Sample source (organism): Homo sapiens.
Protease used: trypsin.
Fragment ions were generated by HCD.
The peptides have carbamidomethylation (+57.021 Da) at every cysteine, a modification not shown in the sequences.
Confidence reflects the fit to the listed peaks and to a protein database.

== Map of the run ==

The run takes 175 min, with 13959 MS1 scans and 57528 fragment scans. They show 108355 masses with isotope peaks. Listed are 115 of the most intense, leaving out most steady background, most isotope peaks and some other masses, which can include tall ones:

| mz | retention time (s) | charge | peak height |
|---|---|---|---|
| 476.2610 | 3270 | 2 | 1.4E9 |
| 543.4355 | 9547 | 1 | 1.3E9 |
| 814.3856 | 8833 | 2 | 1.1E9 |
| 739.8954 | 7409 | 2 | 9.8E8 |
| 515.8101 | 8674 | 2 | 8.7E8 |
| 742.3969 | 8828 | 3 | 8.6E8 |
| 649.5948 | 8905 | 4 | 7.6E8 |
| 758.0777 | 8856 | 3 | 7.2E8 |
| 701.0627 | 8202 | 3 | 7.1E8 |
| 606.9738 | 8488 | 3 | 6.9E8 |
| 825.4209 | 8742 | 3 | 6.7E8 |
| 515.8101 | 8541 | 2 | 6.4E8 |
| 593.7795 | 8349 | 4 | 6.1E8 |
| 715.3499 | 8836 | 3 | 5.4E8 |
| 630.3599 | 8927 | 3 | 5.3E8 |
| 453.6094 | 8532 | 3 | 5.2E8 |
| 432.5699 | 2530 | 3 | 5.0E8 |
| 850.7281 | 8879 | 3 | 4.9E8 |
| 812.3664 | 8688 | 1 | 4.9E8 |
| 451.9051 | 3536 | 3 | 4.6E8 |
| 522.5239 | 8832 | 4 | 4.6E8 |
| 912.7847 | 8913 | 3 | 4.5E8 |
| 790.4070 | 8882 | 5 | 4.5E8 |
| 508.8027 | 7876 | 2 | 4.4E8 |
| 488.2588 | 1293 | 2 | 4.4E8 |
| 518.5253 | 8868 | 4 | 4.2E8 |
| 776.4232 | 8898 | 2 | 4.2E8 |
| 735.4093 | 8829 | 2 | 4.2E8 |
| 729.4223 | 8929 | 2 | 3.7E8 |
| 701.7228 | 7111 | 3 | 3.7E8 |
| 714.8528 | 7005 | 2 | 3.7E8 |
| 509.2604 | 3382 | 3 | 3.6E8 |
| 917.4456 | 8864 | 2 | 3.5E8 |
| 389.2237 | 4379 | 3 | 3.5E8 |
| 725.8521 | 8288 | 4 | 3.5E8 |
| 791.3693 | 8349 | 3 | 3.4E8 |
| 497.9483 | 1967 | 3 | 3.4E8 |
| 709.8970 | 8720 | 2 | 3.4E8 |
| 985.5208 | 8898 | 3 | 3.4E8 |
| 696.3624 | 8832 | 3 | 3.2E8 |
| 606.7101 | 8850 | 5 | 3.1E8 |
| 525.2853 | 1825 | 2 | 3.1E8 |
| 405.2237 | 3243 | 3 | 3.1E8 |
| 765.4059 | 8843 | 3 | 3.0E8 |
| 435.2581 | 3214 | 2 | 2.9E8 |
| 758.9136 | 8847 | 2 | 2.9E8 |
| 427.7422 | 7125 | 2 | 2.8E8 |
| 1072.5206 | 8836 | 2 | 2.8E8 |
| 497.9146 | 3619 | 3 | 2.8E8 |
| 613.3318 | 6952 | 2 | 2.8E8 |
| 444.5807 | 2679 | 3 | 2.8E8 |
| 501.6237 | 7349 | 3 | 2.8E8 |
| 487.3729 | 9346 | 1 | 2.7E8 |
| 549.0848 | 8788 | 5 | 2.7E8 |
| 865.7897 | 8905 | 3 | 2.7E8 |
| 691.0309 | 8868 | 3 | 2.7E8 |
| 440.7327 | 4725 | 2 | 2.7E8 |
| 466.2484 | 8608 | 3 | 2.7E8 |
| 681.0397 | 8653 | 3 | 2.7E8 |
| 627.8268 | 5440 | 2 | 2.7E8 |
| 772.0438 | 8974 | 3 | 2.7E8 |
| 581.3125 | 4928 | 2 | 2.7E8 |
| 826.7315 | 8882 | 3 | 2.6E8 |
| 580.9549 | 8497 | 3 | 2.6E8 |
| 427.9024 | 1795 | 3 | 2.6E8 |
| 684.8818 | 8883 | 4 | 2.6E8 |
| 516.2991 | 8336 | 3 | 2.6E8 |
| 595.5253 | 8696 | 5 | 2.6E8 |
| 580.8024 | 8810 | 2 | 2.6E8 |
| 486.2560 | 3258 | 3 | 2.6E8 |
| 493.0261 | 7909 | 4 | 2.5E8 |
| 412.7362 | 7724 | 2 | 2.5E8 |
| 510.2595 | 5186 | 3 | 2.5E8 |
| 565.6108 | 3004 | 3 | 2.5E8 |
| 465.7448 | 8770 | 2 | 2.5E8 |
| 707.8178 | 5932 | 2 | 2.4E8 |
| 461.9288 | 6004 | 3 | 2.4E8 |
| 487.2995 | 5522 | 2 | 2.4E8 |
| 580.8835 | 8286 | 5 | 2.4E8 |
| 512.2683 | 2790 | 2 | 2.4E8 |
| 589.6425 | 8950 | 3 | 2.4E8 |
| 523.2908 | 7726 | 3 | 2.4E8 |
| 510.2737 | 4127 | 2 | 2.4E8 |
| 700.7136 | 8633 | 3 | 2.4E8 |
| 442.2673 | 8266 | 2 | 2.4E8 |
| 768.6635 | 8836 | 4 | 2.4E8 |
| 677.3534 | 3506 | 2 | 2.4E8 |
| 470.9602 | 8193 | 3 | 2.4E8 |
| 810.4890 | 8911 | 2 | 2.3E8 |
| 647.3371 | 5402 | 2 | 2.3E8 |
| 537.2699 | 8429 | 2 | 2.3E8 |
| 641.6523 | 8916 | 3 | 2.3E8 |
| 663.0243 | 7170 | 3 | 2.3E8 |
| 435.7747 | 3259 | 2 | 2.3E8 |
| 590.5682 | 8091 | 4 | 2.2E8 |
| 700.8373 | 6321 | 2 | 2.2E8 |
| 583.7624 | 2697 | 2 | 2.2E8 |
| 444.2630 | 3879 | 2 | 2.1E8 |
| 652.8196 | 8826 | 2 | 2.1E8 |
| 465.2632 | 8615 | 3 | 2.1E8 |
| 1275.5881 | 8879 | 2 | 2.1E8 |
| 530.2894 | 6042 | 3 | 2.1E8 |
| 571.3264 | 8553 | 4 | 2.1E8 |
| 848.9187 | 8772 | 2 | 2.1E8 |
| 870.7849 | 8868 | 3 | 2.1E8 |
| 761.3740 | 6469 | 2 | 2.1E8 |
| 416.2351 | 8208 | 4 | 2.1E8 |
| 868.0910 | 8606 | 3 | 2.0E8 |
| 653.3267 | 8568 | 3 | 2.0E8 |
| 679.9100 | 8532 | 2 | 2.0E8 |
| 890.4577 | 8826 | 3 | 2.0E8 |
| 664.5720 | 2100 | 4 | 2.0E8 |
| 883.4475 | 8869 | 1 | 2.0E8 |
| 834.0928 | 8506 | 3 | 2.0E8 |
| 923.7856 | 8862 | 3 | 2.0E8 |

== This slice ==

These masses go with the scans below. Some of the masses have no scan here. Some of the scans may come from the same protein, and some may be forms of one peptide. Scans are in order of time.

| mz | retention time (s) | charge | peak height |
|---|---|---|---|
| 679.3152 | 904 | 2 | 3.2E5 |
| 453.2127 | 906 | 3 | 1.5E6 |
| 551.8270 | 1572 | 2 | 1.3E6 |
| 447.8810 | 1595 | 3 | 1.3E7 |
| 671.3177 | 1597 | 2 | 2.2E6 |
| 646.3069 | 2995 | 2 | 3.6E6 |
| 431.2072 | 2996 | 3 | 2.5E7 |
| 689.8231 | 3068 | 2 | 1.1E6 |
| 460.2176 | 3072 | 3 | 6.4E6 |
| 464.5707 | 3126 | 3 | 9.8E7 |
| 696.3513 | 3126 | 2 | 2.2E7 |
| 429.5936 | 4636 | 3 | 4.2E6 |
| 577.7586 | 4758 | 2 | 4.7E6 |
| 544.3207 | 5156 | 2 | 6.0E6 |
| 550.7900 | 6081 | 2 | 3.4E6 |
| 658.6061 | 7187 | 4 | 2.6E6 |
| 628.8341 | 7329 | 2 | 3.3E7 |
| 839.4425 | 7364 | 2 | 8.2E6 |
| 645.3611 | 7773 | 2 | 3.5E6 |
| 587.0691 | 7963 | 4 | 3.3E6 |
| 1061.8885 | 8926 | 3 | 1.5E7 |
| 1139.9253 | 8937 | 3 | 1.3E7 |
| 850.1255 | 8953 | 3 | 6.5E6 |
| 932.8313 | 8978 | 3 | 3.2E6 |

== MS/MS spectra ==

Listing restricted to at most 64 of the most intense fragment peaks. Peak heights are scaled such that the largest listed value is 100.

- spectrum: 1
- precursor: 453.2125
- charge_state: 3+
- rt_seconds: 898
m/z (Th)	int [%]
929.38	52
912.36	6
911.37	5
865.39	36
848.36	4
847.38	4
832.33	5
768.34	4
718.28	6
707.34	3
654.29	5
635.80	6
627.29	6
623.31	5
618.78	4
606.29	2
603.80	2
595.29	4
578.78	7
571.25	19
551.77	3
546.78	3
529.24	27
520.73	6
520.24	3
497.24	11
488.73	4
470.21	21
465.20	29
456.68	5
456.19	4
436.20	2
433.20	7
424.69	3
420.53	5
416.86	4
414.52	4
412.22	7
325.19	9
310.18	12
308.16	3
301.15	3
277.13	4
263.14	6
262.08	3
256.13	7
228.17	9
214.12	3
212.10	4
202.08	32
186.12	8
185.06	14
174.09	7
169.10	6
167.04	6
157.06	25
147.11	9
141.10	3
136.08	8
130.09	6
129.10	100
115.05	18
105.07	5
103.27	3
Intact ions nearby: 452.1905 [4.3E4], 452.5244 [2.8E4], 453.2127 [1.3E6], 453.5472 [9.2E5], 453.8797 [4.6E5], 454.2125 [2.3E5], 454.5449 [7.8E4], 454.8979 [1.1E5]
Rank 1: SNVKPNM[+15.9949]TCYK (high)
From: Methylmalonate-semialdehyde/malonate-semialdehyde dehydrogenase [acylating], mitochondrial (ALDH6A1, Q02252)
Peak assignments: 147.11 is y1; 310.18 is y2; 470.21 is y3; 571.25 is y4; 718.28 is y5; 832.33 is y6; 929.38 is y7; 465.20 is y7^2; 529.24 is y8^2; 578.78 is y9^2; 635.80 is y10^2; 202.08 is b2; 301.15 is b3; 129.10 is y1-H2O; 130.09 is y1-NH3; 277.13 is y4-H2O^2; 654.29 is y5-CH4SO; 768.34 is y6-CH4SO; 865.39 is y7-CH4SO; 911.37 is y7-H2O; 912.36 is y7-NH3; 433.20 is y7-CH4SO^2; 456.19 is y7-H2O^2; 456.68 is y7-NH3^2; 497.24 is y8-CH4SO^2; 520.24 is y8-H2O^2; 520.73 is y8-NH3^2; 546.78 is y9-CH4SO^2; 603.80 is y10-CH4SO^2; 627.29 is y10-NH3^2; 185.06 is b2-NH3; 412.22 is b4-NH3; 623.31 is b6-NH3; 436.20 is b8-NH3^2; 174.09 is a2; 186.12 is internal NV-CO; 212.10 is internal PN; 214.12 is internal NV; 228.17 is internal VK; 262.08 is internal NM[+15.9949]; 136.08 is Y immonium

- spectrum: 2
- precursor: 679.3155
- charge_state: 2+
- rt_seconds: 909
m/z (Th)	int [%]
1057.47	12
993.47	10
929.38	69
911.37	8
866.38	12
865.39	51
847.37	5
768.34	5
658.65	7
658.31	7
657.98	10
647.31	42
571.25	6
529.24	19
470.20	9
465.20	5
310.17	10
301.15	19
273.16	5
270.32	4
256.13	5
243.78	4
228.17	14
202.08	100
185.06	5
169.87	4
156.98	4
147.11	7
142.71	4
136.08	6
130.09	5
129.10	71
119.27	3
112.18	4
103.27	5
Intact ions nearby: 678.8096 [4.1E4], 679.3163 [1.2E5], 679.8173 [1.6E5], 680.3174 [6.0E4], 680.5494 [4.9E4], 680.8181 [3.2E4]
The same neutral mass as scan 1, at another charge and at about the same time. Recurring here: scan 1's b3, y1, y2, y3, y4, y7, y7^2 and y8^2.
Rank 1: SNVKPNM[+15.9949]TCYK (medium); SNVKP[+15.9949]NMTCYK (very low)
From: Methylmalonate-semialdehyde/malonate-semialdehyde dehydrogenase [acylating], mitochondrial (ALDH6A1, Q02252)
Peak assignments (first sequence): 147.11 is y1; 310.17 is y2; 470.20 is y3; 571.25 is y4; 929.38 is y7; 465.20 is y7^2; 1057.47 is y8; 529.24 is y8^2; 202.08 is b2; 301.15 is b3; 129.10 is y1-H2O; 130.09 is y1-NH3; 768.34 is y6-CH4SO; 865.39 is y7-CH4SO; 911.37 is y7-H2O; 185.06 is b2-NH3; 273.16 is a3; 647.31 is parent-CH4SO^2; 228.17 is internal VK; 136.08 is Y immonium

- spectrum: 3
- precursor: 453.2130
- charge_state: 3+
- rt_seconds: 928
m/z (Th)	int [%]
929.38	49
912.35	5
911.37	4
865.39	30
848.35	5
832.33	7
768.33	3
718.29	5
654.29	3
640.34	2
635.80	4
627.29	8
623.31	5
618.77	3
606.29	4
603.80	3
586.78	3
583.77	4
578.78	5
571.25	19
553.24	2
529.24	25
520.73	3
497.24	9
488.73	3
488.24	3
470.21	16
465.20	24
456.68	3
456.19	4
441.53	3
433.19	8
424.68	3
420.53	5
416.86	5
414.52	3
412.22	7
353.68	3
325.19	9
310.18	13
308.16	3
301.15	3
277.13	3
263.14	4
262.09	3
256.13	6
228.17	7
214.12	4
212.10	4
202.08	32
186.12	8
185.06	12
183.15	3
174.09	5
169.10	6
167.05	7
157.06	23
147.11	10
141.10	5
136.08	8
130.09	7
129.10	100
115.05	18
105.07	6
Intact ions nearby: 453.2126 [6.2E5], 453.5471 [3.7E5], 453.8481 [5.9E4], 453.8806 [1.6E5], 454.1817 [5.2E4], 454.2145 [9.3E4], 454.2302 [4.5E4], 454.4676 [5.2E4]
Same precursor as scan 1. Shared peaks include that scan's y4, y5, y6, y7, y7^2, y8^2, y9^2 and y10^2.
Rank 1: SNVKPNM[+15.9949]TCYK (high)
From: Methylmalonate-semialdehyde/malonate-semialdehyde dehydrogenase [acylating], mitochondrial (ALDH6A1, Q02252)
Peak assignments: 147.11 is y1; 310.18 is y2; 470.21 is y3; 571.25 is y4; 718.29 is y5; 832.33 is y6; 929.38 is y7; 465.20 is y7^2; 529.24 is y8^2; 578.78 is y9^2; 635.80 is y10^2; 202.08 is b2; 301.15 is b3; 640.34 is b6; 129.10 is y1-H2O; 130.09 is y1-NH3; 553.24 is y4-H2O; 277.13 is y4-H2O^2; 654.29 is y5-CH4SO; 768.33 is y6-CH4SO; 865.39 is y7-CH4SO; 911.37 is y7-H2O; 912.35 is y7-NH3; 433.19 is y7-CH4SO^2; 456.19 is y7-H2O^2; 456.68 is y7-NH3^2; 497.24 is y8-CH4SO^2; 520.73 is y8-NH3^2; 603.80 is y10-CH4SO^2; 627.29 is y10-NH3^2; 185.06 is b2-NH3; 412.22 is b4-NH3; 623.31 is b6-NH3; 174.09 is a2; 186.12 is internal NV-CO; 212.10 is internal PN; 214.12 is internal NV; 228.17 is internal VK; 262.09 is internal NM[+15.9949]; 136.08 is Y immonium

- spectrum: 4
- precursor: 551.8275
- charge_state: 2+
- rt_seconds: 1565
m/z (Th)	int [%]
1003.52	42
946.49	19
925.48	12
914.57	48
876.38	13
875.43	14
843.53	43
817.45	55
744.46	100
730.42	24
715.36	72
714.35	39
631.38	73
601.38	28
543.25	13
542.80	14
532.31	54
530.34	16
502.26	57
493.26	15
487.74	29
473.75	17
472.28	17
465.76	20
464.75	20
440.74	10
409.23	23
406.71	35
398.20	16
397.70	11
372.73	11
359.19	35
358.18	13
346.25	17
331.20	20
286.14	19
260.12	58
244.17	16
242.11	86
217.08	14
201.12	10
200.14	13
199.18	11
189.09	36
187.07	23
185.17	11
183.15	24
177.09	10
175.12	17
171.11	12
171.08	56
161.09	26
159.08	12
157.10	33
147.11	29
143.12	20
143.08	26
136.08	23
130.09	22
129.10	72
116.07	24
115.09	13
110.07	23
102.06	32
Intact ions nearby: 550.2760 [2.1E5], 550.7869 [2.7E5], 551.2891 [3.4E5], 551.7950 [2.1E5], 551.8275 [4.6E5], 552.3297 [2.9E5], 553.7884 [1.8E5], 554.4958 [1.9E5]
Rank 1: STAVLVGEAKK (high)
From: Methylmalonate-semialdehyde/malonate-semialdehyde dehydrogenase [acylating], mitochondrial (ALDH6A1, Q02252)
Peak assignments: 147.11 is y1; 346.25 is y3; 532.31 is y5; 631.38 is y6; 744.46 is y7; 372.73 is y7^2; 843.53 is y8; 914.57 is y9; 189.09 is b2; 260.12 is b3; 359.19 is b4; 472.28 is b5; 129.10 is y1-H2O; 130.09 is y1-NH3; 171.08 is b2-H2O; 242.11 is b3-H2O; 161.09 is a2; 331.20 is a4; 286.14 is internal VGE; 102.06 is E immonium

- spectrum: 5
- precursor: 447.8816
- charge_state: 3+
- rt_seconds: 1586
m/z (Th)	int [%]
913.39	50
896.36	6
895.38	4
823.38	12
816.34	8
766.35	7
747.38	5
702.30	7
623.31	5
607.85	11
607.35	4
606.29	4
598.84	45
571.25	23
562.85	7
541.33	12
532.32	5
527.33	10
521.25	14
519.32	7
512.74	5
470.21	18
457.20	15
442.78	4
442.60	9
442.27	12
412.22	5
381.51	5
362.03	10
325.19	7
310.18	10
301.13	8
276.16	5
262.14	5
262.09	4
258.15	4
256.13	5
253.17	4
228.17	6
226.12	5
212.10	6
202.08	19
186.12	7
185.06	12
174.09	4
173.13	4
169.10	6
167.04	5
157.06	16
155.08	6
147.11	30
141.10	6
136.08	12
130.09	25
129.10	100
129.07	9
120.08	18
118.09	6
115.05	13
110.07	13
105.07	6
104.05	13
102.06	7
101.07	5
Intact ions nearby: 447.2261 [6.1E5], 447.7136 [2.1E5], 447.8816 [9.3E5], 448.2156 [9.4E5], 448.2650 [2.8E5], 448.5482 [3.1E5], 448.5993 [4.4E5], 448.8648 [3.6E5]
Against scan 1, this peptide measures about 15.99 Da lighter. Recurring here: scan 1's b2, y1, y2, y3 and y4. Moved by the same mass, divided by the ion's charge: scan 1's y5 to 702.30, y6 to 816.34, y7 to 913.39, y7^2 to 457.20, y8^2 to 521.25.
Rank 1: SNVKPNMTCYK (high)
From: Methylmalonate-semialdehyde/malonate-semialdehyde dehydrogenase [acylating], mitochondrial (ALDH6A1, Q02252)
Peak assignments: 147.11 is y1; 310.18 is y2; 470.21 is y3; 571.25 is y4; 702.30 is y5; 816.34 is y6; 913.39 is y7; 457.20 is y7^2; 521.25 is y8^2; 202.08 is b2; 129.10 is y1-H2O; 130.09 is y1-NH3; 895.38 is y7-H2O; 896.36 is y7-NH3; 185.06 is b2-NH3; 412.22 is b4-NH3; 623.31 is b6-NH3; 174.09 is a2; 104.05 is M immonium; 136.08 is Y immonium

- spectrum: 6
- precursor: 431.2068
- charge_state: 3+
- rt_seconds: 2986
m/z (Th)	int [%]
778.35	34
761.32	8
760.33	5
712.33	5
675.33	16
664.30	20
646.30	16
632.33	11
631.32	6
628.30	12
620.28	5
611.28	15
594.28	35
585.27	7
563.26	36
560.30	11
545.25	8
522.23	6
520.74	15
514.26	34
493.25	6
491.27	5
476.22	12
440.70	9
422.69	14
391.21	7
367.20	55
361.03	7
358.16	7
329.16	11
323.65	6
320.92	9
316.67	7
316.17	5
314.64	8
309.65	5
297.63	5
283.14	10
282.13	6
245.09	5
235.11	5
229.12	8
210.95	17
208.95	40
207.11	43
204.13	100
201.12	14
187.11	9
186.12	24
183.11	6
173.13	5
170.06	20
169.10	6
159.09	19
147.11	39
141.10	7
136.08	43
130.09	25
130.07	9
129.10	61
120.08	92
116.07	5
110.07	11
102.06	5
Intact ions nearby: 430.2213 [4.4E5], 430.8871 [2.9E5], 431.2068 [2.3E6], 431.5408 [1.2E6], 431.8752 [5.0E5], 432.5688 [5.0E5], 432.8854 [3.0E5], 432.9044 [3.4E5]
Rank 1: SFRGDTNFYGK (high)
From: Methylmalonate-semialdehyde/malonate-semialdehyde dehydrogenase [acylating], mitochondrial (ALDH6A1, Q02252)
Peak assignments: 147.11 is y1; 204.13 is y2; 367.20 is y3; 514.26 is y4; 628.30 is y5; 422.69 is y7^2; 235.11 is b2; 391.21 is b3; 563.26 is b5; 282.13 is b5^2; 664.30 is b6; 778.35 is b7; 129.10 is y1-H2O; 130.09 is y1-NH3; 186.12 is y2-H2O; 187.11 is y2-NH3; 611.28 is y5-NH3; 712.33 is y6-NH3; 520.74 is y9-NH3^2; 594.28 is y10-NH3^2; 545.25 is b5-H2O; 646.30 is b6-H2O; 323.65 is b6-H2O^2; 760.33 is b7-H2O; 761.32 is b7-NH3; 207.11 is a2; 329.16 is internal RGD; 476.22 is internal FRGD; 120.08 is F immonium; 136.08 is Y immonium

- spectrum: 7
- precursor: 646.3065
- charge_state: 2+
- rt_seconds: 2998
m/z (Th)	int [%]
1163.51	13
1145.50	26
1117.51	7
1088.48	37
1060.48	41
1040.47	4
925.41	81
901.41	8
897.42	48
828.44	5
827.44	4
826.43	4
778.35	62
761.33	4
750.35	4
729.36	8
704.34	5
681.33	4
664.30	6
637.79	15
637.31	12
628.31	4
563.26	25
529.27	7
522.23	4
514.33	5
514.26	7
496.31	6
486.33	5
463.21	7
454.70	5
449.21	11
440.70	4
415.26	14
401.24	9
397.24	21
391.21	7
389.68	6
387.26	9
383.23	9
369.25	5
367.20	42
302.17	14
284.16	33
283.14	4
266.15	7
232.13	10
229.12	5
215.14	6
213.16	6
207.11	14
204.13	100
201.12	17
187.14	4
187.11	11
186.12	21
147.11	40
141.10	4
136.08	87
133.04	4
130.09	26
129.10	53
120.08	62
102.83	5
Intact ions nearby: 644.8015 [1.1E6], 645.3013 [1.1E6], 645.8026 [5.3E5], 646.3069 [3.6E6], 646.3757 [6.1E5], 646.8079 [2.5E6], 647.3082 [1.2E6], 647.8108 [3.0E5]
The same neutral mass as scan 6, at another charge and at about the same time. The peaks in common include scan 6's b5, b6, b7, y1, y2, y3, y4 and y5.
Rank 1: SFRGDTNFYGK (high)
From: Methylmalonate-semialdehyde/malonate-semialdehyde dehydrogenase [acylating], mitochondrial (ALDH6A1, Q02252)
Peak assignments: 147.11 is y1; 204.13 is y2; 367.20 is y3; 514.26 is y4; 628.31 is y5; 729.36 is y6; 901.41 is y8; 391.21 is b3; 563.26 is b5; 664.30 is b6; 778.35 is b7; 389.68 is b7^2; 925.41 is b8; 463.21 is b8^2; 1088.48 is b9; 1145.50 is b10; 129.10 is y1-H2O; 130.09 is y1-NH3; 186.12 is y2-H2O; 187.11 is y2-NH3; 1040.47 is y9-NH3; 761.33 is b7-NH3; 454.70 is b8-NH3^2; 207.11 is a2; 750.35 is a7; 897.42 is a8; 1060.48 is a9; 637.31 is parent-H2O^2; 637.79 is parent-NH3^2; 120.08 is F immonium; 136.08 is Y immonium

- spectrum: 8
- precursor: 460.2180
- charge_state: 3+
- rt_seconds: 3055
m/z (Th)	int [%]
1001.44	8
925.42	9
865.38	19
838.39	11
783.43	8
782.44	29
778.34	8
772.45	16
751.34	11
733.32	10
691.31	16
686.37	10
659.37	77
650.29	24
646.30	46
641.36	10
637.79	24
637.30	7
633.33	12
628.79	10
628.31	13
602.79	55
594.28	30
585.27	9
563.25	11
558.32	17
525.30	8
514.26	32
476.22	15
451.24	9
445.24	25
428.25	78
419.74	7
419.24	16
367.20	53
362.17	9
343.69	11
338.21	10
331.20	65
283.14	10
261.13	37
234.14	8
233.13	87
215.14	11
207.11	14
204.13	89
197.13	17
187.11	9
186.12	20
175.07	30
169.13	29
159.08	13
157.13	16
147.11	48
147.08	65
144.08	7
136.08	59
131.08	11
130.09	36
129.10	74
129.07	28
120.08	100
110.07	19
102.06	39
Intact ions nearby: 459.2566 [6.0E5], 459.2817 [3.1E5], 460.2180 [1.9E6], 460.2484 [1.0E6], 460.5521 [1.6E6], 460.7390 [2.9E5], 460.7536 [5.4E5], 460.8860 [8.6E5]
Compared with scan 6, the neutral mass is about 87.03 Da heavier. Recurring here: scan 6's y1, y2, y3, y4 and y5. Moved by the same mass: that scan's b5 to 650.29 (b6 here), b6 to 751.34 (b7 here), b7 to 865.38 (b8 here).
Rank 1: SSFRGDTNFYGK (high)
From: Methylmalonate-semialdehyde/malonate-semialdehyde dehydrogenase [acylating], mitochondrial (ALDH6A1, Q02252)
Peak assignments: 147.11 is y1; 204.13 is y2; 367.20 is y3; 514.26 is y4; 628.31 is y5; 602.79 is y10^2; 646.30 is y11^2; 175.07 is b2; 650.29 is b6; 751.34 is b7; 865.38 is b8; 129.10 is y1-H2O; 130.09 is y1-NH3; 186.12 is y2-H2O; 187.11 is y2-NH3; 594.28 is y10-NH3^2; 637.30 is y11-H2O^2; 637.79 is y11-NH3^2; 733.32 is b7-H2O; 147.08 is a2; 476.22 is internal FRGD; 120.08 is F immonium; 136.08 is Y immonium
Probable co-eluting peptide: M[+15.9949]LTINPSK (2+), giving 234.14 is y2; 261.13 is b2; 331.20 is y3; 362.17 is b3; 445.24 is y4; 558.32 is y5; 659.37 is y6; 772.45 is y7

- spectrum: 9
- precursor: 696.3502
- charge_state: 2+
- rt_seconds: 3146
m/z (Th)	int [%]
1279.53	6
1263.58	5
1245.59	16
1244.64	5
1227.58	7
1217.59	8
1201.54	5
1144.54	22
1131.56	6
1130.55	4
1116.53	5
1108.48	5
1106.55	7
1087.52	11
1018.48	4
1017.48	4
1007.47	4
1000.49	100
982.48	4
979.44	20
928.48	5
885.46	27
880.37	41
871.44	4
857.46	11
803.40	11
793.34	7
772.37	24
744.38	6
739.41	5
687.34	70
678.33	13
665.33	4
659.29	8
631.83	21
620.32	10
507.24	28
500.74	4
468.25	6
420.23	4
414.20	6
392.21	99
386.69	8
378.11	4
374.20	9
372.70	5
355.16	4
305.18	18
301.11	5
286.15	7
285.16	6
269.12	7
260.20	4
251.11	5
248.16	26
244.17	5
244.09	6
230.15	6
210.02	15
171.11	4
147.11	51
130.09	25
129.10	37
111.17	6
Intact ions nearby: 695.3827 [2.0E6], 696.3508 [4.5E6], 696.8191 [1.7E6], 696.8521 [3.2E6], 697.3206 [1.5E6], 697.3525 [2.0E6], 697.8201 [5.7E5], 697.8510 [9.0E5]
Rank 1: ERVCNLIDSGTK (high)
From: Methylmalonate-semialdehyde/malonate-semialdehyde dehydrogenase [acylating], mitochondrial (ALDH6A1, Q02252)
Peak assignments: 147.11 is y1; 248.16 is y2; 305.18 is y3; 392.21 is y4; 507.24 is y5; 620.32 is y6; 1007.47 is y9; 1106.55 is y10; 631.83 is y11^2; 286.15 is b2; 659.29 is b5; 772.37 is b6; 386.69 is b6^2; 885.46 is b7; 1000.49 is b8; 500.74 is b8^2; 1087.52 is b9; 1144.54 is b10; 1245.59 is b11; 129.10 is y1-H2O; 130.09 is y1-NH3; 230.15 is y2-H2O; 374.20 is y4-H2O; 1244.64 is y11-H2O; 269.12 is b2-NH3; 982.48 is b8-H2O; 1227.58 is b11-H2O; 744.38 is a6; 857.46 is a7; 1217.59 is a11; 687.34 is parent-H2O^2

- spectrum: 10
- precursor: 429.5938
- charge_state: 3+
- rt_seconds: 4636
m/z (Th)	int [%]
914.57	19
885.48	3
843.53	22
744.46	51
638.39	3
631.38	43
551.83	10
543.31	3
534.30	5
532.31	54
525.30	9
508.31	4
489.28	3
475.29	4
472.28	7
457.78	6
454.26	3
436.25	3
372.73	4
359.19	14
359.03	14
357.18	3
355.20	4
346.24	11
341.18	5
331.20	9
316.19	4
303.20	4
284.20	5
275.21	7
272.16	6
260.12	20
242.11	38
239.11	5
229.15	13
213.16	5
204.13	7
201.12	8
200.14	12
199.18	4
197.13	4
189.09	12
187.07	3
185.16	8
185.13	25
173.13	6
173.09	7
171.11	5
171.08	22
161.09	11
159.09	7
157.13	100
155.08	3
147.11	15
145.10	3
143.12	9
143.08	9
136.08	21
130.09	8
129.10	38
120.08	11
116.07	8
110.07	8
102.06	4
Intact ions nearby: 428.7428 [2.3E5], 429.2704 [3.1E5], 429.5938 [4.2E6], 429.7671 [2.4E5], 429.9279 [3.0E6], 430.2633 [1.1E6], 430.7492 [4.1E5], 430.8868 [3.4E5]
Against scan 4, this peptide measures about 184.12 Da heavier. The peaks in common include that scan's y1, y3, y5, y6, y7, y7^2, y8 and y9. Shifted by that mass: scan 4's b4 to 543.31 (b6 here).
Rank 1: ALSTAVLVGEAKK (high)
From: Methylmalonate-semialdehyde/malonate-semialdehyde dehydrogenase [acylating], mitochondrial (ALDH6A1, Q02252)
Peak assignments: 147.11 is y1; 275.21 is y2; 346.24 is y3; 475.29 is y4; 532.31 is y5; 631.38 is y6; 316.19 is y6^2; 744.46 is y7; 372.73 is y7^2; 843.53 is y8; 914.57 is y9; 457.78 is y9^2; 508.31 is y10^2; 551.83 is y11^2; 185.13 is b2; 272.16 is b3; 543.31 is b6; 129.10 is y1-H2O; 130.09 is y1-NH3; 355.20 is b4-H2O; 525.30 is b6-H2O; 638.39 is b7-H2O; 157.13 is a2; 143.12 is internal AV-CO; 145.10 is internal TA-CO; 155.08 is internal TA-H2O; 161.09 is internal ST-CO; 171.08 is internal ST-H2O; 171.11 is internal AV; 173.09 is internal TA; 173.13 is internal LS-CO; 185.16 is internal VL-CO; 187.07 is internal GE; 189.09 is internal ST; 200.14 is internal AK; 201.12 is internal LS; 213.16 is internal VL; 242.11 is internal STA-H2O; 260.12 is internal STA; 284.20 is internal AVL; 357.18 is internal VGEA; 359.19 is internal STAV; 102.06 is E immonium

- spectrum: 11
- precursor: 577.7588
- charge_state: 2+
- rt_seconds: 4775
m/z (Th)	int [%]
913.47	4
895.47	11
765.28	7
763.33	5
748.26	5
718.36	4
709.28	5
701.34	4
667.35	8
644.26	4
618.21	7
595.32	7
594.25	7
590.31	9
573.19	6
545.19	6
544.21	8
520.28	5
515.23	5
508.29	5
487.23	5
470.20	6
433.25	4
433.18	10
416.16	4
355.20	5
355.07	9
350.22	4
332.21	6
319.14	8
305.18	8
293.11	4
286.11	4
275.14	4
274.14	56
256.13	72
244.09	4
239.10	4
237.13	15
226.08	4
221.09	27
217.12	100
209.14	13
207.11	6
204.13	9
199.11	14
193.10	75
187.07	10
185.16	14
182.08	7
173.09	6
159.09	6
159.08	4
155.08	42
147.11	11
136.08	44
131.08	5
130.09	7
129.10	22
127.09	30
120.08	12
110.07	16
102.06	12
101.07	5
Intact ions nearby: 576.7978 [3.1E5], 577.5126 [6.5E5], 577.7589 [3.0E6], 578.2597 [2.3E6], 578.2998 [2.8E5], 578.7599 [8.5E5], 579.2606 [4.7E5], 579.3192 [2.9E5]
Rank 1: GYENGNFVGPT (medium)
From: Methylmalonate-semialdehyde/malonate-semialdehyde dehydrogenase [acylating], mitochondrial (ALDH6A1, Q02252), if the peptide is right
Peak assignments: 217.12 is y2; 274.14 is y3; 520.28 is y5; 221.09 is b2; 102.06 is y1-H2O; 199.11 is y2-H2O; 256.13 is y3-H2O; 355.20 is y4-H2O; 618.21 is b6-NH3; 765.28 is b7-NH3; 193.10 is a2; 127.09 is internal GP-CO; 155.08 is internal GP; 226.08 is internal EN-H2O; 244.09 is internal EN; 286.11 is internal NGN; 293.11 is internal YE; 319.14 is internal GNF; 433.18 is internal NGNF; 120.08 is F immonium; 136.08 is Y immonium

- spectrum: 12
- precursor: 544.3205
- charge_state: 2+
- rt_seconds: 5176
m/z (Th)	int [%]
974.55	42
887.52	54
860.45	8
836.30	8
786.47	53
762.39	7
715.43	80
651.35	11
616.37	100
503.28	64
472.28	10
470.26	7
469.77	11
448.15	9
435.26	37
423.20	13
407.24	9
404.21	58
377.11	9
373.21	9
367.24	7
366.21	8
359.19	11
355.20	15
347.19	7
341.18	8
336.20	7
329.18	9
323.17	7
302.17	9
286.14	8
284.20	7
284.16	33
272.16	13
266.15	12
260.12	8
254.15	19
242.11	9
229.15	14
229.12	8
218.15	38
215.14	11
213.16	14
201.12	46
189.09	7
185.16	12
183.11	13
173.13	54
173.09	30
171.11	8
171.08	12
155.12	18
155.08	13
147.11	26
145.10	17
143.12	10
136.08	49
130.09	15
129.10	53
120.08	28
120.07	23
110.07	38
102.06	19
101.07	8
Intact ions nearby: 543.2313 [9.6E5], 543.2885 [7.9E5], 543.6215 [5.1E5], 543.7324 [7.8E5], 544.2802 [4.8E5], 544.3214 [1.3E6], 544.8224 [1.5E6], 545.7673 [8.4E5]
Rank 1: LSTAVLVGEAK (high)
From: Methylmalonate-semialdehyde/malonate-semialdehyde dehydrogenase [acylating], mitochondrial (ALDH6A1, Q02252)
Peak assignments: 147.11 is y1; 218.15 is y2; 347.19 is y3; 404.21 is y4; 503.28 is y5; 616.37 is y6; 715.43 is y7; 786.47 is y8; 887.52 is y9; 974.55 is y10; 201.12 is b2; 302.17 is b3; 373.21 is b4; 472.28 is b5; 129.10 is y1-H2O; 130.09 is y1-NH3; 329.18 is y3-H2O; 435.26 is y9-H2O^2; 183.11 is b2-H2O; 284.16 is b3-H2O; 355.20 is b4-H2O; 173.13 is a2; 143.12 is internal AV-CO; 145.10 is internal TA-CO; 155.08 is internal TA-H2O; 171.08 is internal ST-H2O; 171.11 is internal AV; 173.09 is internal TA; 185.16 is internal VL-CO; 189.09 is internal ST; 213.16 is internal VL; 242.11 is internal STA-H2O; 254.15 is internal TAV-H2O; 260.12 is internal STA; 272.16 is internal TAV; 284.20 is internal AVL; 286.14 is internal VGE; 359.19 is internal STAV; 102.06 is E immonium

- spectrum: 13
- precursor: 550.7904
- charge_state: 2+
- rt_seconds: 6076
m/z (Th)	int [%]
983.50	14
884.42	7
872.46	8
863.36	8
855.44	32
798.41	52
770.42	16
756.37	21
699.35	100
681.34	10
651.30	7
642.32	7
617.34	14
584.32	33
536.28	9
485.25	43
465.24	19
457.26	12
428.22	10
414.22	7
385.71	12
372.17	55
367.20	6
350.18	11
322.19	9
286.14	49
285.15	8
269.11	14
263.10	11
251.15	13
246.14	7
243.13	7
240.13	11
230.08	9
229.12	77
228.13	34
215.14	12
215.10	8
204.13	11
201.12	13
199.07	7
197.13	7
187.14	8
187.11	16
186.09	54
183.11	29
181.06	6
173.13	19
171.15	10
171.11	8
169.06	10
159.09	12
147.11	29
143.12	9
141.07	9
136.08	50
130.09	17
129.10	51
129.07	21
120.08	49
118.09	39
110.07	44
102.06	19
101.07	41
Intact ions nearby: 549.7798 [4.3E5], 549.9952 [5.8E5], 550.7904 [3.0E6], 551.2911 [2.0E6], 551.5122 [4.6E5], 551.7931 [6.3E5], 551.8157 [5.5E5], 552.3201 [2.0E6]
Rank 1: YAHLVDVGQV (high)
From: Methylmalonate-semialdehyde/malonate-semialdehyde dehydrogenase [acylating], mitochondrial (ALDH6A1, Q02252)
Peak assignments: 118.09 is y1; 246.14 is y2; 372.17 is b3; 485.25 is b4; 584.32 is b5; 699.35 is b6; 350.18 is b6^2; 798.41 is b7; 855.44 is b8; 428.22 is b8^2; 983.50 is b9; 228.13 is y2-H2O; 229.12 is y2-NH3; 285.15 is y3-H2O; 286.14 is y3-NH3; 681.34 is b6-H2O; 457.26 is a4; 770.42 is a7; 186.09 is internal GQ; 187.11 is internal VD-CO; 215.10 is internal VD; 251.15 is internal HL; 322.19 is internal AHL; 465.24 is internal HLVD; 101.07 is Q immonium; 110.07 is H immonium; 136.08 is Y immonium

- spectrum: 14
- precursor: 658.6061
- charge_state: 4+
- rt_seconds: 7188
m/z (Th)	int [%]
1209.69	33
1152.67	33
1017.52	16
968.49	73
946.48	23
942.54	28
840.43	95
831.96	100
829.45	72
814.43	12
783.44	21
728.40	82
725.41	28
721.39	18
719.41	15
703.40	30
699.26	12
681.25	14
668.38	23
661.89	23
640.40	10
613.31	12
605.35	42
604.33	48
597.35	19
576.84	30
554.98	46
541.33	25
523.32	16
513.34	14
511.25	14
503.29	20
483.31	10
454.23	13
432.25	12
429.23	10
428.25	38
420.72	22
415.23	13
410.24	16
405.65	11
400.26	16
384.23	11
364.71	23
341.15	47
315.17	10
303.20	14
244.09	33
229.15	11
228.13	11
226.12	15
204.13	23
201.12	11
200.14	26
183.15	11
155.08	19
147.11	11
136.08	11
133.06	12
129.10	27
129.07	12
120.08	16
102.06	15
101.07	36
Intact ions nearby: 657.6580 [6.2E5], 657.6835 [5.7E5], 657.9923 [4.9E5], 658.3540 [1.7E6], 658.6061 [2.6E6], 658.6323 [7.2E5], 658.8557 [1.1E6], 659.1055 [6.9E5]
Rank 1: NLRVNAGDQPGADLGPLITPQAKER with an M+1 precursor (high)
From: Methylmalonate-semialdehyde/malonate-semialdehyde dehydrogenase [acylating], mitochondrial (ALDH6A1, Q02252)
Peak assignments: 728.40 is y6; 364.71 is y6^2; 829.45 is y7; 415.23 is y7^2; 942.54 is y8; 1152.67 is y10; 576.84 is y10^2; 1209.69 is y11; 605.35 is y11^2; 661.89 is y12^2; 719.41 is y13^2; 783.44 is y15^2; 831.96 is y16^2; 554.98 is y16^3; 228.13 is b2; 384.23 is b3; 597.35 is b5; 668.38 is b6; 725.41 is b7; 840.43 is b8; 420.72 is b8^2; 968.49 is b9; 200.14 is a2; 129.07 is internal AG; 155.08 is internal PG; 226.12 is internal QP; 244.09 is internal DQ; 341.15 is internal DQP; 454.23 is internal PGADL; 511.25 is internal PGADLG; 101.07 is Q immonium; 102.06 is E immonium

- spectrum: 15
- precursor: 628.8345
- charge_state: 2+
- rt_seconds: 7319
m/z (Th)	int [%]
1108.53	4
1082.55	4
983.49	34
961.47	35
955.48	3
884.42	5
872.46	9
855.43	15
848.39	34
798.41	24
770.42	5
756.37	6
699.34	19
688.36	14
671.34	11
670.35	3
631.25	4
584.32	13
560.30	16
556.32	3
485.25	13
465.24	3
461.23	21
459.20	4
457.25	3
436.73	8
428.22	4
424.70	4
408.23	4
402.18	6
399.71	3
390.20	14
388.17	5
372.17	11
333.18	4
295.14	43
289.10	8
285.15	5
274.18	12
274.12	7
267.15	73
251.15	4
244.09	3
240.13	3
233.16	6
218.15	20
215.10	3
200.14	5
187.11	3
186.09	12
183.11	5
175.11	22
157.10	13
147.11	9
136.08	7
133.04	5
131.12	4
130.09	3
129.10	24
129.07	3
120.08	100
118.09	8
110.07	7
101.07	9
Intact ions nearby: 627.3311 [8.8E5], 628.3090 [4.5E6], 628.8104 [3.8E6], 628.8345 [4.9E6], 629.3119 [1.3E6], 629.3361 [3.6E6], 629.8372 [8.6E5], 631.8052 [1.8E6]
Against scan 13, the neutral mass is about 156.09 Da heavier. The peaks in common include scan 13's b4, b5, b6, b7, b8, b8^2, b9 and y1.
Rank 1: YAHLVDVGQVGV (high)
From: Methylmalonate-semialdehyde/malonate-semialdehyde dehydrogenase [acylating], mitochondrial (ALDH6A1, Q02252)
Peak assignments: 118.09 is y1; 175.11 is y2; 274.18 is y3; 372.17 is b3; 485.25 is b4; 584.32 is b5; 699.34 is b6; 798.41 is b7; 399.71 is b7^2; 855.43 is b8; 428.22 is b8^2; 983.49 is b9; 1082.55 is b10; 157.10 is y2-H2O; 457.25 is a4; 556.32 is a5; 770.42 is a7; 285.15 is internal VGQ; 465.24 is internal HLVD; 101.07 is Q immonium; 110.07 is H immonium; 136.08 is Y immonium

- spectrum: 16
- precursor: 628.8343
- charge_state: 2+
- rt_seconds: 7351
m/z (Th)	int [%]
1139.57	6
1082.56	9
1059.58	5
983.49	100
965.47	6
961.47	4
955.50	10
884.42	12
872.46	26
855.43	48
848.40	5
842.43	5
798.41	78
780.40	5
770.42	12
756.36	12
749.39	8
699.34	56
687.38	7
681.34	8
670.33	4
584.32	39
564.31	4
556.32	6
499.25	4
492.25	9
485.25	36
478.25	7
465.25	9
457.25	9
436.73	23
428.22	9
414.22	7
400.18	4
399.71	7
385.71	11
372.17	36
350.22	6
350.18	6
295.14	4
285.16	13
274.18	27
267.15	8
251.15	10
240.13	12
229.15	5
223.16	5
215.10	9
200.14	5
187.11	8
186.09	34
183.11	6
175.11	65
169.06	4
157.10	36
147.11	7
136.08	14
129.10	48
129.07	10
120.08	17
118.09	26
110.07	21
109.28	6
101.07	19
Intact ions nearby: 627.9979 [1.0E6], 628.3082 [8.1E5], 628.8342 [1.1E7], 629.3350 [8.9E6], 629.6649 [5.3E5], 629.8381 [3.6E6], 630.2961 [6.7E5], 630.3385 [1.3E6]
The same precursor as scan 15. Recurring here: scan 15's b7^2, b8, b8^2, b9, b10, y1, y2 and y3.
Rank 1: YAHLVDVGQVGV (high)
From: Methylmalonate-semialdehyde/malonate-semialdehyde dehydrogenase [acylating], mitochondrial (ALDH6A1, Q02252)
Peak assignments: 118.09 is y1; 175.11 is y2; 274.18 is y3; 372.17 is b3; 485.25 is b4; 584.32 is b5; 699.34 is b6; 350.18 is b6^2; 798.41 is b7; 399.71 is b7^2; 855.43 is b8; 428.22 is b8^2; 983.49 is b9; 492.25 is b9^2; 1082.56 is b10; 157.10 is y2-H2O; 681.34 is b6-H2O; 780.40 is b7-H2O; 965.47 is b9-H2O; 457.25 is a4; 556.32 is a5; 770.42 is a7; 955.50 is a9; 186.09 is internal GQ; 187.11 is internal VD-CO; 215.10 is internal VD; 223.16 is internal HL-CO; 251.15 is internal HL; 285.16 is internal VGQ; 350.22 is internal HLV; 400.18 is internal DVGQ; 465.25 is internal HLVD; 101.07 is Q immonium; 110.07 is H immonium; 136.08 is Y immonium

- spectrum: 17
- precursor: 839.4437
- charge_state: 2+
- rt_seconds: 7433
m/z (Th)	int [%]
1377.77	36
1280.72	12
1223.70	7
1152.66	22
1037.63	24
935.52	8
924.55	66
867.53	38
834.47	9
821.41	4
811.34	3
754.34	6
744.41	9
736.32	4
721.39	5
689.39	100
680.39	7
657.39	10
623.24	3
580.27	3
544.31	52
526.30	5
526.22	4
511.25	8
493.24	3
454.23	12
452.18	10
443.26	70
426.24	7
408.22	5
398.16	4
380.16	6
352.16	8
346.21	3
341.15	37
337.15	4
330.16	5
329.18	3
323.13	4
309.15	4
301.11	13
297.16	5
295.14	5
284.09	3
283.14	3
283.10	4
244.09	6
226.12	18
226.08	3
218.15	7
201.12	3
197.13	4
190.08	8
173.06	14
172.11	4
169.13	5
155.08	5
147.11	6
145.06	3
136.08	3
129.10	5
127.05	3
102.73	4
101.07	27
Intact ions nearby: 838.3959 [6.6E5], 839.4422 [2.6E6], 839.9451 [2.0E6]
Rank 1: GDQPGADLGPLITPQAK (high)
From: Methylmalonate-semialdehyde/malonate-semialdehyde dehydrogenase [acylating], mitochondrial (ALDH6A1, Q02252)
Peak assignments: 147.11 is y1; 218.15 is y2; 346.21 is y3; 443.26 is y4; 544.31 is y5; 657.39 is y6; 867.53 is y8; 924.55 is y9; 1037.63 is y10; 1152.66 is y11; 1223.70 is y12; 1280.72 is y13; 1377.77 is y14; 689.39 is y14^2; 173.06 is b2; 301.11 is b3; 526.22 is b6; 754.34 is b8; 129.10 is y1-H2O; 201.12 is y2-NH3; 329.18 is y3-NH3; 426.24 is y4-NH3; 526.30 is y5-H2O; 680.39 is y14-H2O^2; 744.41 is y15-H2O^2; 283.10 is b3-H2O; 284.09 is b3-NH3; 380.16 is b4-H2O; 623.24 is b7-H2O; 736.32 is b8-H2O; 145.06 is a2; 155.08 is internal PG; 226.12 is internal QP; 244.09 is internal DQ; 283.14 is internal QPG; 297.16 is internal PQA; 341.15 is internal DQP; 454.23 is internal PGADL; 511.25 is internal PGADLG; 101.07 is Q immonium

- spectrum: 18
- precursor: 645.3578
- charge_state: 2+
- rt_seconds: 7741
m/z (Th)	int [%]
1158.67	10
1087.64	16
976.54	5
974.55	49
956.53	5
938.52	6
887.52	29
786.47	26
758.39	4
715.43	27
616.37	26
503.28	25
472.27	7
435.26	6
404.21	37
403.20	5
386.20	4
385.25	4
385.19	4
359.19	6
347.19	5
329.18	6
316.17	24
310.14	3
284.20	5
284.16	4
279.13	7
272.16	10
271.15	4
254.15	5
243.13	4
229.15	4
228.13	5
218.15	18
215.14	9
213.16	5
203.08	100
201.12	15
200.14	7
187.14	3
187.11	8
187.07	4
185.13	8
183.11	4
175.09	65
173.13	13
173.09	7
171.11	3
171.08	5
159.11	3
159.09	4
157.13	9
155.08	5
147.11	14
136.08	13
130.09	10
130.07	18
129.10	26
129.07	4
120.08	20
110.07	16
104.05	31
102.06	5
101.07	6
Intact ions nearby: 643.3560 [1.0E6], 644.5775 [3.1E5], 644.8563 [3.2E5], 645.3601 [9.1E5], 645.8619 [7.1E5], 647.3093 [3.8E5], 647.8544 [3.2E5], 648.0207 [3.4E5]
Compared with scan 12, the neutral mass is about 202.07 Da heavier. The peaks in common include scan 12's y3, y4, y5, y6, y7, y8, y9 and y10. Moved by the same mass: that scan's b2 to 403.20 (b4 here).
Rank 1: MALSTAVLVGEAK (high)
From: Methylmalonate-semialdehyde/malonate-semialdehyde dehydrogenase [acylating], mitochondrial (ALDH6A1, Q02252)
Peak assignments: 147.11 is y1; 218.15 is y2; 347.19 is y3; 404.21 is y4; 503.28 is y5; 616.37 is y6; 715.43 is y7; 786.47 is y8; 887.52 is y9; 974.55 is y10; 1087.64 is y11; 1158.67 is y12; 203.08 is b2; 316.17 is b3; 403.20 is b4; 129.10 is y1-H2O; 130.09 is y1-NH3; 200.14 is y2-H2O; 201.12 is y2-NH3; 329.18 is y3-H2O; 386.20 is y4-H2O; 435.26 is y9-H2O^2; 385.19 is b4-H2O; 175.09 is a2; 155.08 is internal TA-H2O; 157.13 is internal AL-CO; 171.11 is internal AV; 173.09 is internal TA; 185.13 is internal AL; 187.07 is internal GE; 213.16 is internal VL; 254.15 is internal ALS-H2O; 272.16 is internal ALS; 284.20 is internal AVL; 359.19 is internal STAV; 385.25 is internal TAVL; 102.06 is E immonium; 104.05 is M immonium

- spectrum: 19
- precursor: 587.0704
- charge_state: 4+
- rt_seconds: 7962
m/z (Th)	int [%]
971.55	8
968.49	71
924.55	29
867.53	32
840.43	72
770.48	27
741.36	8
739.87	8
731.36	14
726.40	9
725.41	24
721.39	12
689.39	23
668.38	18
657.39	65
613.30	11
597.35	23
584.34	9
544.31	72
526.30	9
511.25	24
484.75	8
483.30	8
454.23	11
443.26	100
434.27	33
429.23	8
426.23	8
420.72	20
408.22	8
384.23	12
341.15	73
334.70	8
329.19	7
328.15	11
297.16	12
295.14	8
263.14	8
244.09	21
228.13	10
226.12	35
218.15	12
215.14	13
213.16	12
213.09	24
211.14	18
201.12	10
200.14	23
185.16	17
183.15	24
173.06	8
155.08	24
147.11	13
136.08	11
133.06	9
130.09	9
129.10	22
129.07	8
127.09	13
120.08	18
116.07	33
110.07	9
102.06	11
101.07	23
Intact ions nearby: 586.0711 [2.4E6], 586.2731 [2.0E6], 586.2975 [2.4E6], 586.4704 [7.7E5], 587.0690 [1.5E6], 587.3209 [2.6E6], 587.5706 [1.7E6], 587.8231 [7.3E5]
Relative to scan 17, this peptide measures about 667.38 Da heavier. Shared peaks include that scan's y1, y2, y4, y5, y6, y8, y9 and y14^2. Moved by the same mass: scan 17's b2 to 840.43 (b8 here), b3 to 968.49 (b9 here).
Rank 1: NLRVNAGDQPGADLGPLITPQAK (high)
From: Methylmalonate-semialdehyde/malonate-semialdehyde dehydrogenase [acylating], mitochondrial (ALDH6A1, Q02252)
Peak assignments: 147.11 is y1; 218.15 is y2; 443.26 is y4; 544.31 is y5; 657.39 is y6; 770.48 is y7; 867.53 is y8; 434.27 is y8^2; 924.55 is y9; 689.39 is y14^2; 228.13 is b2; 384.23 is b3; 483.30 is b4; 597.35 is b5; 668.38 is b6; 334.70 is b6^2; 725.41 is b7; 840.43 is b8; 420.72 is b8^2; 968.49 is b9; 484.75 is b9^2; 739.87 is b15^2; 129.10 is y1-H2O; 130.09 is y1-NH3; 201.12 is y2-NH3; 329.19 is y3-NH3; 426.23 is y4-NH3; 526.30 is y5-H2O; 731.36 is b15-NH3^2; 200.14 is a2; 127.09 is internal PG-CO; 129.07 is internal AG; 155.08 is internal PG; 173.06 is internal GD; 183.15 is internal PL-CO; 211.14 is internal PL; 215.14 is internal IT; 226.12 is internal QP; 244.09 is internal DQ; 297.16 is internal PQA; 341.15 is internal DQP; 454.23 is internal PGADL; 511.25 is internal PGADLG; 101.07 is Q immonium

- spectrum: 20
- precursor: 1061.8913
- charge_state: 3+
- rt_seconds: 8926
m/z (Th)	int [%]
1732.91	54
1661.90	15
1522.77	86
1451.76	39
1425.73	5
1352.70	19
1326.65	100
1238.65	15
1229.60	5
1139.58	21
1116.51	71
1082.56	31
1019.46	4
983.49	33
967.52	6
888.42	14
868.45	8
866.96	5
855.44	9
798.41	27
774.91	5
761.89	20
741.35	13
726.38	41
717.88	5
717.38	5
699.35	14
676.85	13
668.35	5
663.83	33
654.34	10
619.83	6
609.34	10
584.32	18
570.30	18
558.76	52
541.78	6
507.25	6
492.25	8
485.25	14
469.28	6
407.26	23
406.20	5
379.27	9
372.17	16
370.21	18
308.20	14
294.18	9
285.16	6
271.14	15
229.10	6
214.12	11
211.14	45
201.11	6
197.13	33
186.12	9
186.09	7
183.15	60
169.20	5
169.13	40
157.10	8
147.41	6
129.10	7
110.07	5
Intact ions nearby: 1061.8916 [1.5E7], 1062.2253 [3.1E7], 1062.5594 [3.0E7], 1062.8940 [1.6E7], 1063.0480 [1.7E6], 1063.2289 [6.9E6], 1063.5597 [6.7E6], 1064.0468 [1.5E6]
Compared with scan 15, this peptide measures about 1927.00 Da heavier. Shared peaks include scan 15's b3, b4, b5, b6, b7, b8, b9 and b10.
Rank 1: YAHLVDVGQVGVNVPIPVPLPMFSFTGSRS (high)
From: Methylmalonate-semialdehyde/malonate-semialdehyde dehydrogenase [acylating], mitochondrial (ALDH6A1, Q02252)
Peak assignments: 406.20 is y4; 507.25 is y5; 741.35 is y7; 888.42 is y8; 1019.46 is y9; 1116.51 is y10; 558.76 is y10^2; 1229.60 is y11; 1326.65 is y12; 663.83 is y12^2; 1425.73 is y13; 1522.77 is y14; 761.89 is y14^2; 1732.91 is y16; 866.96 is y16^2; 372.17 is b3; 485.25 is b4; 584.32 is b5; 699.35 is b6; 798.41 is b7; 855.44 is b8; 983.49 is b9; 492.25 is b9^2; 1082.56 is b10; 541.78 is b10^2; 1139.58 is b11; 570.30 is b11^2; 1238.65 is b12; 619.83 is b12^2; 1352.70 is b13; 676.85 is b13^2; 1451.76 is b14; 726.38 is b14^2; 774.91 is b15^2; 1661.90 is b16; 717.38 is b14-H2O^2; 717.88 is b14-NH3^2; 129.10 is internal VG-CO; 157.10 is internal VG; 169.13 is internal VP-CO; 183.15 is internal PI-CO; 186.09 is internal GQ; 186.12 is internal VN-CO; 197.13 is internal VP; 201.11 is internal PM-CO; 211.14 is internal PI; 214.12 is internal VN; 229.10 is internal PM; 271.14 is internal GVN; 285.16 is internal VGQ; 294.18 is internal PVP; 308.20 is internal PIP; 370.21 is internal VGVN; 407.26 is internal VPIP; 110.07 is H immonium

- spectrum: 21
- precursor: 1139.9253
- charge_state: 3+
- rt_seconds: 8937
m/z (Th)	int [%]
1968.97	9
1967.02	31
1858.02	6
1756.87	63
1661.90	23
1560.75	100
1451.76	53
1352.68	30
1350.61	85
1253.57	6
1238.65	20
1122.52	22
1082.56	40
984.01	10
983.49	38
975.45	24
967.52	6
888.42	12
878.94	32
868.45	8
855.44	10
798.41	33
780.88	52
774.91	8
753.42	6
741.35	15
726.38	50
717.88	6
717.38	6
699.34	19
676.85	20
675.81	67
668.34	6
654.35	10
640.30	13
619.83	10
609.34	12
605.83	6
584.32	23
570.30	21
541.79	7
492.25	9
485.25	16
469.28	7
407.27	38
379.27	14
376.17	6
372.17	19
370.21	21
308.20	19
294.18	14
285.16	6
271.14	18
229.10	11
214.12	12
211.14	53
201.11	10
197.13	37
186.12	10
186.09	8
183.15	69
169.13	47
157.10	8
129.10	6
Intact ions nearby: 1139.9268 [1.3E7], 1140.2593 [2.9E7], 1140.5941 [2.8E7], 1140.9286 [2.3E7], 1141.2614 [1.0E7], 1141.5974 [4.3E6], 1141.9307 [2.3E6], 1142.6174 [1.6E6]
Relative to scan 20, the neutral mass is about 234.10 Da heavier. Recurring here: scan 20's b11^2, b12, b12^2, b13^2, b14, b14^2, b15^2 and b16. Moved by the same mass: that scan's y4 to 640.30 (y6 here), y5 to 741.35 (y7 here), y7 to 975.45 (y9 here), y8 to 1122.52 (y10 here), y9 to 1253.57 (y11 here).
Rank 1: YAHLVDVGQVGVNVPIPVPLPMFSFTGSRSSF (high)
From: Methylmalonate-semialdehyde/malonate-semialdehyde dehydrogenase [acylating], mitochondrial (ALDH6A1, Q02252)
Peak assignments: 640.30 is y6; 741.35 is y7; 888.42 is y8; 975.45 is y9; 1122.52 is y10; 1253.57 is y11; 1350.61 is y12; 675.81 is y12^2; 1560.75 is y14; 780.88 is y14^2; 1756.87 is y16; 878.94 is y16^2; 1967.02 is y18; 984.01 is y18^2; 372.17 is b3; 485.25 is b4; 584.32 is b5; 699.34 is b6; 798.41 is b7; 855.44 is b8; 983.49 is b9; 492.25 is b9^2; 1082.56 is b10; 541.79 is b10^2; 570.30 is b11^2; 1238.65 is b12; 619.83 is b12^2; 676.85 is b13^2; 1451.76 is b14; 726.38 is b14^2; 774.91 is b15^2; 1661.90 is b16; 1858.02 is b18; 668.34 is b13-NH3^2; 717.38 is b14-H2O^2; 717.88 is b14-NH3^2; 129.10 is internal VG-CO; 157.10 is internal VG; 169.13 is internal VP-CO; 183.15 is internal PI-CO; 186.09 is internal GQ; 186.12 is internal VN-CO; 197.13 is internal VP; 201.11 is internal PM-CO; 211.14 is internal PI; 214.12 is internal VN; 229.10 is internal PM; 271.14 is internal GVN; 285.16 is internal VGQ; 294.18 is internal PVP; 308.20 is internal PIP; 370.21 is internal VGVN; 376.17 is internal PMF; 407.27 is internal VPIP

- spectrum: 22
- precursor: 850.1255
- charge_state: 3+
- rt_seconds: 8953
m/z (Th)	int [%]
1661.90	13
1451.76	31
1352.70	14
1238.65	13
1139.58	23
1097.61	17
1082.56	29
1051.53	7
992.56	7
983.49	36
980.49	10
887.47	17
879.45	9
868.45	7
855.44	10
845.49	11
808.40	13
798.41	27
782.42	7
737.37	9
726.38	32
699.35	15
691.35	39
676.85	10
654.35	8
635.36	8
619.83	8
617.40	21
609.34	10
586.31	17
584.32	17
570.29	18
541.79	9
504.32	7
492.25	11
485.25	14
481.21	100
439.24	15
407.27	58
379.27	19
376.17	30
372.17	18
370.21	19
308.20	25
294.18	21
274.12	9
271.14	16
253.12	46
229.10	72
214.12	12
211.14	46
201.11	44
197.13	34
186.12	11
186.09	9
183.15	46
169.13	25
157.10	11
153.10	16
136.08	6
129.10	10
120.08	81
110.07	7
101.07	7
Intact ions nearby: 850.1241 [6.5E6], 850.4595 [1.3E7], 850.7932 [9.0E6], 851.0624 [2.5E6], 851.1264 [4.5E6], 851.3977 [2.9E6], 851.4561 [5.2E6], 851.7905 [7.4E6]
Against scan 20, this peptide measures about 635.30 Da lighter. Recurring here: scan 20's b11^2, b12, b12^2, b13, b13^2, b14, b14^2 and b16. Moved by the same mass: that scan's y8 to 253.12 (y2 here), y10 to 481.21 (y4 here), y12 to 691.35 (y6 here), y14 to 887.47 (y8 here), y16 to 1097.61 (y10 here).
Rank 1: YAHLVDVGQVGVNVPIPVPLPMFS (high)
From: Methylmalonate-semialdehyde/malonate-semialdehyde dehydrogenase [acylating], mitochondrial (ALDH6A1, Q02252)
Peak assignments: 253.12 is y2; 481.21 is y4; 691.35 is y6; 887.47 is y8; 1097.61 is y10; 372.17 is b3; 485.25 is b4; 584.32 is b5; 699.35 is b6; 798.41 is b7; 855.44 is b8; 983.49 is b9; 492.25 is b9^2; 1082.56 is b10; 541.79 is b10^2; 1139.58 is b11; 570.29 is b11^2; 1238.65 is b12; 619.83 is b12^2; 1352.70 is b13; 676.85 is b13^2; 1451.76 is b14; 726.38 is b14^2; 1661.90 is b16; 129.10 is internal VG-CO; 157.10 is internal VG; 169.13 is internal VP-CO; 183.15 is internal PI-CO; 186.09 is internal GQ; 186.12 is internal VN-CO; 197.13 is internal VP; 201.11 is internal PM-CO; 211.14 is internal PI; 214.12 is internal VN; 229.10 is internal PM; 271.14 is internal GVN; 294.18 is internal PVP; 308.20 is internal PIP; 370.21 is internal VGVN; 376.17 is internal PMF; 407.27 is internal VPIP; 439.24 is internal PLPM; 504.32 is internal PIPVP; 586.31 is internal PLPMF; 617.40 is internal PIPVPL; 635.36 is internal PVPLPM; 101.07 is Q immonium; 110.07 is H immonium; 120.08 is F immonium; 136.08 is Y immonium

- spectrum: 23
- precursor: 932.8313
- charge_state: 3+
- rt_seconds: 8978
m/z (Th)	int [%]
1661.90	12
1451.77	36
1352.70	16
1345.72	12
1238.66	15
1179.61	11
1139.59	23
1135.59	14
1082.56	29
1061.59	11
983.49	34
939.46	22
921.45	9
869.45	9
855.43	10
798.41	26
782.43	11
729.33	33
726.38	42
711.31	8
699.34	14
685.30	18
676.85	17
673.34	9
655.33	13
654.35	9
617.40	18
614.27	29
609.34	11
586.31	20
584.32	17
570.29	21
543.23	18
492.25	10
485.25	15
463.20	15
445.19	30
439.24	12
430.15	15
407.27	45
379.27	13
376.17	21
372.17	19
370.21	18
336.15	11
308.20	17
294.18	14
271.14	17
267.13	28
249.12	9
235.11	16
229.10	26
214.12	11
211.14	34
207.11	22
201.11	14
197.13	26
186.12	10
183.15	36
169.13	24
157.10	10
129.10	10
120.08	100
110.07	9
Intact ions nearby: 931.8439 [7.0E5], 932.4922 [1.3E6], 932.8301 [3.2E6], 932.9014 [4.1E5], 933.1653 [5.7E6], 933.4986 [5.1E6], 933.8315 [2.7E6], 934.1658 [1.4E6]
Relative to scan 22, the neutral mass is about 248.12 Da heavier. Shared peaks include that scan's b11, b11^2, b12, b13, b13^2, b14, b14^2 and b16. Shifted by that mass: that scan's y4 to 729.33 (y6 here), y6 to 939.46 (y8 here), y8 to 1135.59 (y10 here), y10 to 1345.72 (y12 here).
Rank 1: YAHLVDVGQVGVNVPIPVPLPMFSFT (high)
From: Methylmalonate-semialdehyde/malonate-semialdehyde dehydrogenase [acylating], mitochondrial (ALDH6A1, Q02252)
Peak assignments: 267.13 is y2; 729.33 is y6; 939.46 is y8; 1135.59 is y10; 1345.72 is y12; 235.11 is b2; 372.17 is b3; 485.25 is b4; 584.32 is b5; 699.34 is b6; 798.41 is b7; 855.43 is b8; 983.49 is b9; 492.25 is b9^2; 1082.56 is b10; 1139.59 is b11; 570.29 is b11^2; 1238.66 is b12; 1352.70 is b13; 676.85 is b13^2; 1451.77 is b14; 726.38 is b14^2; 1661.90 is b16; 249.12 is y2-H2O; 336.15 is y3-H2O; 614.27 is y5-H2O; 711.31 is y6-H2O; 921.45 is y8-H2O; 207.11 is a2; 129.10 is internal VG-CO; 157.10 is internal VG; 169.13 is internal VP-CO; 183.15 is internal PI-CO; 186.12 is internal VN-CO; 197.13 is internal VP; 201.11 is internal PM-CO; 211.14 is internal PI; 214.12 is internal VN; 229.10 is internal PM; 271.14 is internal GVN; 294.18 is internal PVP; 308.20 is internal PIP; 370.21 is internal VGVN; 376.17 is internal PMF; 407.27 is internal VPIP; 439.24 is internal PLPM; 463.20 is internal PMFS; 586.31 is internal PLPMF; 617.40 is internal PIPVPL; 673.34 is internal PLPMFS; 110.07 is H immonium; 120.08 is F immonium

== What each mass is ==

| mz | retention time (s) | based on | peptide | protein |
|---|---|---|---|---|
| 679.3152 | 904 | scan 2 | SNVKPNM[+15.9949]TCYK (site uncertain) | ALDH6A1 |
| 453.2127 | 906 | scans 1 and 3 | SNVKPNM[+15.9949]TCYK | ALDH6A1 |
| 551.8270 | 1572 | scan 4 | STAVLVGEAKK | ALDH6A1 |
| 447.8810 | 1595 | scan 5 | SNVKPNMTCYK | ALDH6A1 |
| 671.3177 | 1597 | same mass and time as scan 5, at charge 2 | SNVKPNMTCYK | ALDH6A1 |
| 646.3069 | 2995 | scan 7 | SFRGDTNFYGK | ALDH6A1 |
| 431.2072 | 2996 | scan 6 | SFRGDTNFYGK | ALDH6A1 |
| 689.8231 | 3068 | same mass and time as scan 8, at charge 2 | SSFRGDTNFYGK | ALDH6A1 |
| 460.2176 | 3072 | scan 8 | SSFRGDTNFYGK | ALDH6A1 |
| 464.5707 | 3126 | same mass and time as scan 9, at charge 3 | ERVCNLIDSGTK | ALDH6A1 |
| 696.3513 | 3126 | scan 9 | ERVCNLIDSGTK | ALDH6A1 |
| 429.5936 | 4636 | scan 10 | ALSTAVLVGEAKK | ALDH6A1 |
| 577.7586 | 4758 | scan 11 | GYENGNFVGPT (uncertain) | ALDH6A1, if the peptide is right |
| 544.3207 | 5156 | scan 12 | LSTAVLVGEAK | ALDH6A1 |
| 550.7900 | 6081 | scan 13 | YAHLVDVGQV | ALDH6A1 |
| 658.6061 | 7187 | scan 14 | NLRVNAGDQPGADLGPLITPQAKER with an M+1 precursor | ALDH6A1 |
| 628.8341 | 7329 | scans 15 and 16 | YAHLVDVGQVGV | ALDH6A1 |
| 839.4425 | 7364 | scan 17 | GDQPGADLGPLITPQAK | ALDH6A1 |
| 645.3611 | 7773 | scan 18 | MALSTAVLVGEAK | ALDH6A1 |
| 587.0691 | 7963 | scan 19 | NLRVNAGDQPGADLGPLITPQAK | ALDH6A1 |
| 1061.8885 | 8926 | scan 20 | YAHLVDVGQVGVNVPIPVPLPMFSFTGSRS | ALDH6A1 |
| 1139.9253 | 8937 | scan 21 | YAHLVDVGQVGVNVPIPVPLPMFSFTGSRSSF | ALDH6A1 |
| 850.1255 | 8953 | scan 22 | YAHLVDVGQVGVNVPIPVPLPMFS | ALDH6A1 |
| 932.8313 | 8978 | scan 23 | YAHLVDVGQVGVNVPIPVPLPMFSFT | ALDH6A1 |

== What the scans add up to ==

- Scans 1, 2, 3, 4, 5, 6, 7, 8, 9, 10, 12, 13, 14, 15, 16, 17, 18, 19, 20, 21, 22 and 23: 17 peptides of Methylmalonate-semialdehyde/malonate-semialdehyde dehydrogenase [acylating], mitochondrial (ALDH6A1, Q02252). These scans cover residues 318-331, 342-376, 405-415 and 460-500 of its 535 residues. Scan 11 may belong here too.